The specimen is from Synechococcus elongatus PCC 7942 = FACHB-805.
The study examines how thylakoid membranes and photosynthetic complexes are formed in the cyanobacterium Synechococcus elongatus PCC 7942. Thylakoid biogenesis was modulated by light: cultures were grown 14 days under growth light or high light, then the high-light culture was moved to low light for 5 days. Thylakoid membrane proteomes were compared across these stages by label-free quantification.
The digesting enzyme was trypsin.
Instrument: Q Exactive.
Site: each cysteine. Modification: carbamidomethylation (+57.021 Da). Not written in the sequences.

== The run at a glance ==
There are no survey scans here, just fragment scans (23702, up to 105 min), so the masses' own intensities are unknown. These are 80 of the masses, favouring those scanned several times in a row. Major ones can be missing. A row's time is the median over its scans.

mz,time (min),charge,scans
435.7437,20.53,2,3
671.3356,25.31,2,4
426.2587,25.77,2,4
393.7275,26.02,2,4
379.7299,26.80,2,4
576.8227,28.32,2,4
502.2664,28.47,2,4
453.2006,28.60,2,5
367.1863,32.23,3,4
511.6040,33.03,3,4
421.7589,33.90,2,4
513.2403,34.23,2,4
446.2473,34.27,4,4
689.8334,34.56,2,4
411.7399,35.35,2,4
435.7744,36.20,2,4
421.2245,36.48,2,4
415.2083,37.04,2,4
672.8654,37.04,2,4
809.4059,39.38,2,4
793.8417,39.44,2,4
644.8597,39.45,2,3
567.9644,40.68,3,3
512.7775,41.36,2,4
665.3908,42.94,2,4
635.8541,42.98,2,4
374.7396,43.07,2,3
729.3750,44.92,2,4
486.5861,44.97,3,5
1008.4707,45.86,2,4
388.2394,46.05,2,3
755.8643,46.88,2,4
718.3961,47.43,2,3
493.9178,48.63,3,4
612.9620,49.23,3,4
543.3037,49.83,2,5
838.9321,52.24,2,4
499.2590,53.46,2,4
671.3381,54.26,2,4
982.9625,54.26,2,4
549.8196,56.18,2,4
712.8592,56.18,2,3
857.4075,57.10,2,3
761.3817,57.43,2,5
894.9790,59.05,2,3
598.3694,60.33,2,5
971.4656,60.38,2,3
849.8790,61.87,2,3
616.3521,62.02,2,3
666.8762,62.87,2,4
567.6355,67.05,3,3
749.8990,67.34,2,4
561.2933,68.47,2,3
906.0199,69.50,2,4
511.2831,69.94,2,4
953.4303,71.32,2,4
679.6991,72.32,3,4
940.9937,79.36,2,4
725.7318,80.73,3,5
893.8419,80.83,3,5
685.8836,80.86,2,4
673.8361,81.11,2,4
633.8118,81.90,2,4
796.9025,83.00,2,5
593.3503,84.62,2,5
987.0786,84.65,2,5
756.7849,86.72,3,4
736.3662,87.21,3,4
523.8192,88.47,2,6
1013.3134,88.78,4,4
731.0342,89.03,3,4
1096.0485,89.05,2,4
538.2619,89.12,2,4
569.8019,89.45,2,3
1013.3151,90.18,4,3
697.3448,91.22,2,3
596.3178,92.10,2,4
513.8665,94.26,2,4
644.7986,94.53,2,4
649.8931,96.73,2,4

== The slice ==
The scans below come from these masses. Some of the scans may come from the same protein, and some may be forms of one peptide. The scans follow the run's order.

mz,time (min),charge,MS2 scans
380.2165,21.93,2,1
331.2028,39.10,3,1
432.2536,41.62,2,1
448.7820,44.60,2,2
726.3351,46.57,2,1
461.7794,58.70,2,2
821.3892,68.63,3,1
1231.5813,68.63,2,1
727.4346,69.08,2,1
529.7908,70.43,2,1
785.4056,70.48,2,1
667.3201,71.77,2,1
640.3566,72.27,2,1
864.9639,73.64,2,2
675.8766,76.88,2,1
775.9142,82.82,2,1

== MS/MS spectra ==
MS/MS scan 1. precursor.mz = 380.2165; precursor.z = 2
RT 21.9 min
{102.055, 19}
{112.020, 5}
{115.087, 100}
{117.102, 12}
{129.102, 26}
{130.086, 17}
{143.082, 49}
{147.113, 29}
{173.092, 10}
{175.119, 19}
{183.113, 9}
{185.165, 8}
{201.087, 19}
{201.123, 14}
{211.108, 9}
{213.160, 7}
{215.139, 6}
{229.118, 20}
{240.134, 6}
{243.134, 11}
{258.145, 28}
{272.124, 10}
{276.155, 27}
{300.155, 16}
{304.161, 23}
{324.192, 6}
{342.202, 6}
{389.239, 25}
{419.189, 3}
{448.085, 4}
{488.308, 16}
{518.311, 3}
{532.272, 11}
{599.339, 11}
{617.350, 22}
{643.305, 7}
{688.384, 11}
Hits: {"AAEVLEK": "99%"}
Source protein: Transaldolase (tal, Q5N127)
Marked peaks:
a2 115.087
b2 143.082
y1 147.113
y2-H2O 258.145
y2 276.155
y1-H2O 129.102
y3 389.239
y5 617.350
internal EV 229.118
internal AE 201.087
E immonium 102.055
y1-NH3 130.086
y4 488.308
internal AEV 300.155
internal EV-CO 201.123
y6 688.384
y5-H2O 599.339
internal LE 243.134
internal AE-CO 173.092
b3 272.124
internal EV-H2O 211.108
internal VL-CO 185.165
internal VL 213.160
internal EVL 342.202
internal EVL-H2O 324.192
internal LE-CO 215.139

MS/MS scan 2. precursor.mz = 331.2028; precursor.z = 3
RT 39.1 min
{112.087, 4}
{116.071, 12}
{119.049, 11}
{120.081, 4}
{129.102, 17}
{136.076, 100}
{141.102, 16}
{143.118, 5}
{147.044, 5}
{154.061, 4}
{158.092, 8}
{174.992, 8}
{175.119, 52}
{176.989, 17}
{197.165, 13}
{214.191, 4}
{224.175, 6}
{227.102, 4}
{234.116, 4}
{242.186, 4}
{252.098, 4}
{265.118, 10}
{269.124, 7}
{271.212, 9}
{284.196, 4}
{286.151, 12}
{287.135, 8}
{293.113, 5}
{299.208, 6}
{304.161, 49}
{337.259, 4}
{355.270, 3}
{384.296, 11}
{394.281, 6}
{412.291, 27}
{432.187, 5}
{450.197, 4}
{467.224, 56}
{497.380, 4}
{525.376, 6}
Hits: {"KLIGLYER": "99%"}
Source protein: Transaldolase (tal, Q5N127)
Marked peaks:
Y immonium 136.076
y3 467.224
y1 175.119
y2 304.161
b4 412.291
y2-H2O 286.151
a4 384.296
internal YE-CO 265.118
y1-NH3 158.092
y2-NH3 287.135
b5 525.376
b4-H2O 394.281
b2-H2O 224.175
internal YE 293.113
b2 242.186
a2 214.191
b3-H2O 337.259
R-NH3 immonium 112.087
internal LIG 284.196
a5 497.380
y3-NH3 450.197
y3 2+ 234.116
b3 355.270

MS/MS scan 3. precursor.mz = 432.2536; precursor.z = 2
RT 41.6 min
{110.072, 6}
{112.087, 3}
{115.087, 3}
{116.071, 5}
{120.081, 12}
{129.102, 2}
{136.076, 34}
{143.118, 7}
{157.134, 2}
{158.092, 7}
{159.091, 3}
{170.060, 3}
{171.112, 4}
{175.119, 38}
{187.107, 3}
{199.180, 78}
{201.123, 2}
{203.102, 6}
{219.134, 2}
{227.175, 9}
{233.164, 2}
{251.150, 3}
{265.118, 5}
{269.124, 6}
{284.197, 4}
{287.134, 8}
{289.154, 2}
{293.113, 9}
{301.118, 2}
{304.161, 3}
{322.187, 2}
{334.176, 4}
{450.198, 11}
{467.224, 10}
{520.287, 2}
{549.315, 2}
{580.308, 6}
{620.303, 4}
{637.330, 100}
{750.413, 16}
Against scan 2, the neutral mass is about 128.09 Da lighter. The peaks in common include scan 2's y1, y2 and y3. Moved by the same mass: scan 2's b3 to 227.175 (b2 here), b4 to 284.197 (b3 here).
Hits: {"LIGLYER": "99%"}
Source protein: Transaldolase (tal, Q5N127)
Marked peaks:
y5 637.330
a2 199.180
y1 175.119
Y immonium 136.076
y6 750.413
y3-NH3 450.198
y3 467.224
internal YE 293.113
b2 227.175
y2-NH3 287.134
y1-NH3 158.092
internal IG-CO 143.118
y4 580.308
internal YE-CO 265.118
internal GLY 334.176
y5-NH3 620.303
internal IG 171.112
b3 284.197
R-NH3 immonium 112.087
y2 304.161

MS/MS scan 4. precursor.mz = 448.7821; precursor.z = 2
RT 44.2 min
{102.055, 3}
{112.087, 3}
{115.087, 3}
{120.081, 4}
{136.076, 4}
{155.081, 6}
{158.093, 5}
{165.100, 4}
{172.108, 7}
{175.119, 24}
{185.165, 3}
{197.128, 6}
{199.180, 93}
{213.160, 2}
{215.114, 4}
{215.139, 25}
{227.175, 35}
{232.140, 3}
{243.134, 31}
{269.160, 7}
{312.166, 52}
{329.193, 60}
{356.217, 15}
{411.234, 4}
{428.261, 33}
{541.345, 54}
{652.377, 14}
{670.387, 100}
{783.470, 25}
Hits: {"ILEIVPGR": "99%"}
Source protein: Transaldolase (tal, Q5N127)
Marked peaks:
y6 670.387
a2 199.180
y3 329.193
y5 541.345
y3-NH3 312.166
b2 227.175
y4 428.261
internal LE 243.134
y7 783.470
internal LE-CO 215.139
y1 175.119
b3 356.217
y6-H2O 652.377
internal PG 155.081
internal VP 197.128
y1-NH3 158.093
y2-NH3 215.114
y4-NH3 411.234
R-NH3 immonium 112.087
y2 232.140
internal IV-CO 185.165
E immonium 102.055
internal IV 213.160

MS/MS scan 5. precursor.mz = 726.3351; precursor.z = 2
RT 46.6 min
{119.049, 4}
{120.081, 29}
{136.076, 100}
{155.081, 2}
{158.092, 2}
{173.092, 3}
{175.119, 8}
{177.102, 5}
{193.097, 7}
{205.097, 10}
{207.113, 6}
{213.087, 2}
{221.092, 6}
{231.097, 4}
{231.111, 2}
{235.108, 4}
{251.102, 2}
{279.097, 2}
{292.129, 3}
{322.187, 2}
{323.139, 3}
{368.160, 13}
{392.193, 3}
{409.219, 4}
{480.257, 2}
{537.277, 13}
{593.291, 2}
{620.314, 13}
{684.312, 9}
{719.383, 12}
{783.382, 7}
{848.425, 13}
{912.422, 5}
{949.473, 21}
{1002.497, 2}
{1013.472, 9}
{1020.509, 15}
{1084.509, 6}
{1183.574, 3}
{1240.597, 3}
Hits: {"FGYATEVM[Oxidation]GASFR": "99%"}
Source protein: Transaldolase (tal, Q5N127)
Marked peaks:
Y immonium 136.076
F immonium 120.081
y9-CH4SO 949.473
y10-CH4SO 1020.509
y6-CH4SO 620.314
y5 537.277
y8-CH4SO 848.425
b3 368.160
y7-CH4SO 719.383
b2 205.097
y9 1013.472
y6 684.312
y1 175.119
y7 783.382
internal GY-CO 193.097
internal YA-CO 207.113
internal GY 221.092
y10 1084.509
y8 912.422
a2 177.102
y3 409.219
internal YA 235.108
internal TE 231.097
y7 2+ 392.193
internal GYA 292.129
y11-CH4SO 1183.574
y12-CH4SO 1240.597
internal AT 173.092
y2 322.187
internal AT-H2O 155.081
y4 480.257
y1-NH3 158.092
internal TE-H2O 213.087

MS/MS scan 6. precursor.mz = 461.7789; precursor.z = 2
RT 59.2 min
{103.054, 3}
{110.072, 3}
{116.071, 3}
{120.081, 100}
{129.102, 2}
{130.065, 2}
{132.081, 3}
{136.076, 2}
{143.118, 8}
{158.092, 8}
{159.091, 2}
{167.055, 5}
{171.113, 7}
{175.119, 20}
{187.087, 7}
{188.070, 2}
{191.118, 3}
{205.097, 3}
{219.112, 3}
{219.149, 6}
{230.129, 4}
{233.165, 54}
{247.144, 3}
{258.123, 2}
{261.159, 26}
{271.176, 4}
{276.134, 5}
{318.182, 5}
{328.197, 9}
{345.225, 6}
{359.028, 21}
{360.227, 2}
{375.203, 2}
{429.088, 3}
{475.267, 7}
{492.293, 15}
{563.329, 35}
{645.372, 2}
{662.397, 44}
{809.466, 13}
Hits: {"LFVAFGLR": "99%"}
Source protein: Transaldolase (tal, Q5N127)
Marked peaks:
F immonium 120.081
a2 233.165
y6 662.397
y5 563.329
b2 261.159
y1 175.119
y4 492.293
y7 809.466
y3-NH3 328.197
y1-NH3 158.092
internal VA-CO 143.118
internal VA 171.113
y4-NH3 475.267
internal FV-CO 219.149
y3 345.225
internal AFG 276.134
internal FVA 318.182
y2-NH3 271.176
internal AF 219.112
internal FV 247.144
internal AF-CO 191.118
internal FG 205.097
y6-NH3 645.372
b3 360.227
internal VAFG 375.203

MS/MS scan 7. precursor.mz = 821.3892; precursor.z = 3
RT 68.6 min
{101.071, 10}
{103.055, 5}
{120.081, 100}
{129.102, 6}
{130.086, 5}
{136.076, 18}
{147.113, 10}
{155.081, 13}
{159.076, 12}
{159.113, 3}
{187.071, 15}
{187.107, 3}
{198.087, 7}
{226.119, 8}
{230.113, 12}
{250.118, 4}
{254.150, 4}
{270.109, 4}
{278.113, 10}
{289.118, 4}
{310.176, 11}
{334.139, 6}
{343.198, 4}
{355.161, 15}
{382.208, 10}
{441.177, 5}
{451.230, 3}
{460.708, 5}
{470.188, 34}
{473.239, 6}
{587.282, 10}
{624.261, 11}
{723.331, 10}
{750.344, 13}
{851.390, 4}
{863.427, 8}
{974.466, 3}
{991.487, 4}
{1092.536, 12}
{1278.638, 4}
Hits: {"DAFPGAEDPGVQSVTQIYNYYK": "99%"}
Source protein: Transaldolase (tal, Q5N127)
Marked peaks:
F immonium 120.081
internal PGAED 470.188
Y immonium 136.076
b2 187.071
internal PGAE 355.161
internal PG 155.081
y5 750.344
y8 1092.536
internal TQ 230.113
a2 159.076
y2 310.176
y4 587.282
Q immonium 101.071
internal YN 278.113
y1 147.113
internal PGVQ 382.208
internal PGA 226.119
y6 863.427
b3 334.139
y3 473.239
y1-H2O 129.102
internal YNY 441.177
y1-NH3 130.086
y10 1278.638
internal PGV 254.150
internal YN-CO 250.118
y7 991.487
internal DPG 270.109
internal TQI 343.198
internal SV 187.107
internal SV-CO 159.113
y7-NH3 974.466

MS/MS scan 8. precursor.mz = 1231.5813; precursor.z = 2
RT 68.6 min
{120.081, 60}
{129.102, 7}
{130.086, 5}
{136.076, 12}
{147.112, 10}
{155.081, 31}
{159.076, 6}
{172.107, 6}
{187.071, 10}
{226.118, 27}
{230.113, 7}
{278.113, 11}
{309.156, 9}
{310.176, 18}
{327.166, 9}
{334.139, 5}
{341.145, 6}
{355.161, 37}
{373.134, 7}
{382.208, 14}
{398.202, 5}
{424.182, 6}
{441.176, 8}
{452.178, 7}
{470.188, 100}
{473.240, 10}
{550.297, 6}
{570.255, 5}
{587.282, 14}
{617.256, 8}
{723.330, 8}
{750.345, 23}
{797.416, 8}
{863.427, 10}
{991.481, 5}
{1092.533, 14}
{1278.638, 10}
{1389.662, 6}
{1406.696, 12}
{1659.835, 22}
Same neutral mass as scan 7, in a different charge state and at about the same time. The peaks in common include that scan's y2, y3, y4, y5, y6, y7, y8 and y10.
Hits: {"DAFPGAEDPGVQSVTQIYNYYK": "99%"}
Source protein: Transaldolase (tal, Q5N127)
Marked peaks:
internal PGAED 470.188
F immonium 120.081
internal PGAE 355.161
internal PG 155.081
internal PGA 226.118
y5 750.345
y14 1659.835
y2 310.176
internal PGVQ 382.208
y8 1092.533
y4 587.282
Y immonium 136.076
y11 1406.696
internal YN 278.113
y3 473.240
y1 147.112
b2 187.071
y10 1278.638
y6 863.427
internal YNY 441.176
y1-H2O 129.102
internal GAED 373.134
internal TQ 230.113
a2 159.076
y11-NH3 1389.662
b3 334.139
y7 991.481
y1-NH3 130.086
y4-NH3 570.255

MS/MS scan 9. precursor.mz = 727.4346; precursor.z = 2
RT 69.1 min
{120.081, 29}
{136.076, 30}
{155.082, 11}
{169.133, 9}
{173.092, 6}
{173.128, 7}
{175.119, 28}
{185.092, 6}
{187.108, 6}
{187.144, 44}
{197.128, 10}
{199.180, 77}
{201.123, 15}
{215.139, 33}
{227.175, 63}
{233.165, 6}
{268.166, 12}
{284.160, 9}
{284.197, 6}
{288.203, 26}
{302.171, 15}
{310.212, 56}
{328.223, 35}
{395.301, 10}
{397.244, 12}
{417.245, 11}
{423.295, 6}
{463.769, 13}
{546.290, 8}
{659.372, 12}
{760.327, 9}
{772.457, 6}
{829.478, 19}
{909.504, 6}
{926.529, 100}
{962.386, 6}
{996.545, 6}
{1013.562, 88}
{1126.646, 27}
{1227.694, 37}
Hits: {"LLTISPGLLEELR": "99%"}
Source protein: Transaldolase (tal, Q5N127)
Marked peaks:
y8 926.529
y9 1013.562
a2 199.180
b2 227.175
b3-H2O 310.212
internal LT-CO 187.144
y11 1227.694
b3 328.223
internal LT 215.139
y1 175.119
y10 1126.646
y2 288.203
y7 829.478
internal TIS 302.171
internal IS 201.123
y8 2+ 463.769
internal PGL 268.166
y5 659.372
internal PG 155.082
y3 417.245
internal LT-H2O 197.128
internal TIS-H2O 284.160
y4 546.290
internal IS-CO 173.128
y6 772.457
b4-H2O 423.295
internal GLL 284.197
y8-NH3 909.504
internal SP 185.092

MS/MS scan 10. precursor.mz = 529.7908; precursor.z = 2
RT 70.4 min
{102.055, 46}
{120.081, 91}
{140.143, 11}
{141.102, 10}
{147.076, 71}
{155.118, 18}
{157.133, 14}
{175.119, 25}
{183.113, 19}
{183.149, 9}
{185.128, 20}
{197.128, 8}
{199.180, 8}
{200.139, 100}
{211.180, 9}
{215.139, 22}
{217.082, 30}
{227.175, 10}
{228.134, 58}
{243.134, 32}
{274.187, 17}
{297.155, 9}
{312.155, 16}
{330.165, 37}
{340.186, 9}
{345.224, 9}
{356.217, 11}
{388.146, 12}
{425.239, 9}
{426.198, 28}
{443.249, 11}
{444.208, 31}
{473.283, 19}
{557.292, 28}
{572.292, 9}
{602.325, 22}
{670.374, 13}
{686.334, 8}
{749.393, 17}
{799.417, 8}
Hits: {"NISEIIELAG": "99%"}
Source protein: Transaldolase (tal, Q5N127)
Marked peaks:
a2 200.139
y2 147.076
b2 228.134
E immonium 102.055
internal ISE 330.165
b4 444.208
b5 557.292
b4-H2O 426.198
internal ISE-H2O 312.155
b6 670.374
internal ISEI 443.249
internal EII 356.217
b3-H2O 297.155
b7 799.417

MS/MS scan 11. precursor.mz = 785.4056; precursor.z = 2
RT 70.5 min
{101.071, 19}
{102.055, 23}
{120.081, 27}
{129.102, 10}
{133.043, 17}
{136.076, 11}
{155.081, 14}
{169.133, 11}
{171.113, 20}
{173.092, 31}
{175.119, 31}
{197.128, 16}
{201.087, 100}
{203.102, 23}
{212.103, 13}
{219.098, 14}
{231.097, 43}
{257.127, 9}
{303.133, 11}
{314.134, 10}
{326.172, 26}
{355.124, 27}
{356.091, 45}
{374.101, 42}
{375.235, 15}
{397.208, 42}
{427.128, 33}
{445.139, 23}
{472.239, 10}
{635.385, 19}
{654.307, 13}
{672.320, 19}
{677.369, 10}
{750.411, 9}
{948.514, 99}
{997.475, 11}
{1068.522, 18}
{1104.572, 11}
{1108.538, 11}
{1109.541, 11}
Hits: {"TELGAEAPVEAIVAEA": "90%"}
Source protein: Transaldolase (tal, Q5N127)
Marked peaks:
y2-H2O 201.087
b2 231.097
internal EAPV 397.208
b3-H2O 326.172
a2 203.102
E immonium 102.055
b7 672.320
b11 1068.522
y2 219.098
b7-H2O 654.307
b10 997.475
b5 472.239

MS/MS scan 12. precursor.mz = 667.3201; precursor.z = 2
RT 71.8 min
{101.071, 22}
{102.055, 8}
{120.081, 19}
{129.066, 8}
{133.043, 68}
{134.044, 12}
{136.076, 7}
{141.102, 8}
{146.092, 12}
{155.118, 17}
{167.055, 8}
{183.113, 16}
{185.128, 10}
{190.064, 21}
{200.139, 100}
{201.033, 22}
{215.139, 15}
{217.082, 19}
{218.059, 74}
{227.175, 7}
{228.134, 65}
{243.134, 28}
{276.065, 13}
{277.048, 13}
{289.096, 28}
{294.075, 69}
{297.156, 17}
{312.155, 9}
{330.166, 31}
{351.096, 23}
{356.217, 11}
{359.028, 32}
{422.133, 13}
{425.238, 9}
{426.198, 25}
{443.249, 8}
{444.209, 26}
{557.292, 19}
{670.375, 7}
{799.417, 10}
Relative to scan 10, the neutral mass is about 275.06 Da heavier. Shared peaks include that scan's b2, b4, b5, b6 and b7. Shifted by that mass: scan 10's y2 to 422.133 (y4 here).
Hits: {"NISEIIELAGCD": "99%"}
Source protein: Transaldolase (tal, Q5N127)
Marked peaks:
a2 200.139
internal GC 218.059
y2 294.075
C(cam) immonium 133.043
b2 228.134
internal ISE 330.166
internal AGC 289.096
internal EI 243.134
b4 444.209
b4-H2O 426.198
y3 351.096
internal AG-CO 101.071
internal GC-CO 190.064
internal SE 217.082
b5 557.292
b3-H2O 297.156
internal EI-CO 215.139
y4 422.133
y2-H2O 276.065
y1 134.044
internal EII 356.217
internal LA 185.128
b7 799.417
internal ISE-H2O 312.155
E immonium 102.055
internal ISEI 443.249
internal AG 129.066
internal II 227.175
b6 670.375

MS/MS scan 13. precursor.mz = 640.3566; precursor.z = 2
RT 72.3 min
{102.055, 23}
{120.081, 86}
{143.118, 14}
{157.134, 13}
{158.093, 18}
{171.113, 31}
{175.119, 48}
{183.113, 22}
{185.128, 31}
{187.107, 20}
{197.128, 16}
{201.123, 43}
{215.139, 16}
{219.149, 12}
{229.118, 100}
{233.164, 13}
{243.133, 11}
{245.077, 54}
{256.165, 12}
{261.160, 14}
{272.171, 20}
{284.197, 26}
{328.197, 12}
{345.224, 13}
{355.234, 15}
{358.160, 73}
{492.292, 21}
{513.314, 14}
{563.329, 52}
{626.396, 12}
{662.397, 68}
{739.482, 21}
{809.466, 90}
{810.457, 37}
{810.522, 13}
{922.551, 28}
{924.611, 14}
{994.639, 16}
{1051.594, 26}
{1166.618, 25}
Relative to scan 6, this peptide measures about 357.16 Da heavier. Shared peaks include scan 6's y1, y3, y4, y5, y6 and y7.
Hits: {"IDELFVAFGLR": "99%"}
Source protein: Transaldolase (tal, Q5N127)
Marked peaks:
b2 229.118
y7 809.466
F immonium 120.081
b3 358.160
y6 662.397
internal DE 245.077
y5 563.329
y1 175.119
a2 201.123
internal VA 171.113
y8 922.551
y9 1051.594
y10 1166.618
E immonium 102.055
y4 492.292
y1-NH3 158.093
internal EL-CO 215.139
internal LF 261.160
internal VA-CO 143.118
y3 345.224
internal LF-CO 233.164
y3-NH3 328.197
internal EL 243.133

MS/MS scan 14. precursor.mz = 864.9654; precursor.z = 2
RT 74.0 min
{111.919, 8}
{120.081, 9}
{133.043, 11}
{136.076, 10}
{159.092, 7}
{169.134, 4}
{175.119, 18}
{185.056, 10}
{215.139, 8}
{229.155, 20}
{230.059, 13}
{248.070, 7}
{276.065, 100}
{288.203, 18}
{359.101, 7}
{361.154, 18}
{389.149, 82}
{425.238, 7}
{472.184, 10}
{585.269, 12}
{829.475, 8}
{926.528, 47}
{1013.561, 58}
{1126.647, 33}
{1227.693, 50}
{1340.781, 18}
Compared with scan 9, this peptide measures about 275.06 Da heavier. Shared peaks include scan 9's y1, y2, y7, y8, y9, y10 and y11.
Hits: {"CDLLTISPGLLEELR": "99%"}
Source protein: Transaldolase (tal, Q5N127)
Marked peaks:
b2 276.065
b3 389.149
y9 1013.561
y11 1227.693
y8 926.528
y10 1126.647
y1 175.119
y2 288.203
y12 1340.781
a3 361.154
b5-H2O 585.269
a1 133.043
internal LT 215.139
y7 829.475
a2 248.070

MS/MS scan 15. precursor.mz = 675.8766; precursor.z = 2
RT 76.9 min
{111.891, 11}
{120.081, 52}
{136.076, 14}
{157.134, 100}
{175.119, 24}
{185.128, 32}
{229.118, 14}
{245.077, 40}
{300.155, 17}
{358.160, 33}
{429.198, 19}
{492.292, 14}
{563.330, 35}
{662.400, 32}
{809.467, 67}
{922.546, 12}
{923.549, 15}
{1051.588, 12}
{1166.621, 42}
Against scan 13, the neutral mass is about 71.04 Da heavier. The peaks in common include that scan's y1, y4, y5, y6, y7, y8, y9 and y10. Shifted by that mass: scan 13's b2 to 300.155 (b3 here), b3 to 429.198 (b4 here).
Hits: {"AIDELFVAFGLR": "99%"}
Source protein: Transaldolase (tal, Q5N127)
Marked peaks:
a2 157.134
y7 809.467
F immonium 120.081
y10 1166.621
internal DE 245.077
y5 563.330
internal IDE 358.160
y6 662.400
b2 185.128
y1 175.119
b4 429.198
b3 300.155
internal ID 229.118
y4 492.292
y9 1051.588
y8 922.546

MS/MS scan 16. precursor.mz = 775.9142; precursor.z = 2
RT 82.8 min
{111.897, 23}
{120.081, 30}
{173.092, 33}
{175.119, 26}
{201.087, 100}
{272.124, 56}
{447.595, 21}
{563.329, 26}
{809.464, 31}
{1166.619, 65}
Relative to scan 15, the neutral mass is about 200.08 Da heavier. The peaks in common include that scan's y1, y5, y7 and y10.
Hits: {"AEAIDELFVAFGLR": "90%"}
Source protein: Transaldolase (tal, Q5N127)
Marked peaks:
b2 201.087
y10 1166.619
b3 272.124
a2 173.092
y7 809.464
F immonium 120.081
y1 175.119
y5 563.329

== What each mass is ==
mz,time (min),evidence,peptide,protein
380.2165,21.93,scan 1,AAEVLEK,tal
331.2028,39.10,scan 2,KLIGLYER,tal
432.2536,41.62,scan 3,LIGLYER,tal
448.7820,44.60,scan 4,ILEIVPGR,tal
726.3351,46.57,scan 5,FGYATEVM[Oxidation]GASFR,tal
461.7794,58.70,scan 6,LFVAFGLR,tal
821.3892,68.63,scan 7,DAFPGAEDPGVQSVTQIYNYYK,tal
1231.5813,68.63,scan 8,DAFPGAEDPGVQSVTQIYNYYK,tal
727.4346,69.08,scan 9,LLTISPGLLEELR,tal
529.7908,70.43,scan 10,NISEIIELAG,tal
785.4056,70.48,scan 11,TELGAEAPVEAIVAEA,tal
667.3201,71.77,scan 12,NISEIIELAGCD,tal
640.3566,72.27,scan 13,IDELFVAFGLR,tal
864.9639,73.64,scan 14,CDLLTISPGLLEELR,tal
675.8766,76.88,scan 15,AIDELFVAFGLR,tal
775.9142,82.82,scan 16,AEAIDELFVAFGLR,tal

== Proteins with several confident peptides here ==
- Scans 1, 2, 3, 4, 5, 6, 7, 8, 9, 10, 11, 12, 13, 14, 15 and 16: 15 peptides of Transaldolase (tal, Q5N127). These scans cover residues 62-96, 118-125, 146-152, 197-218 and 220-257 of its 397 residues.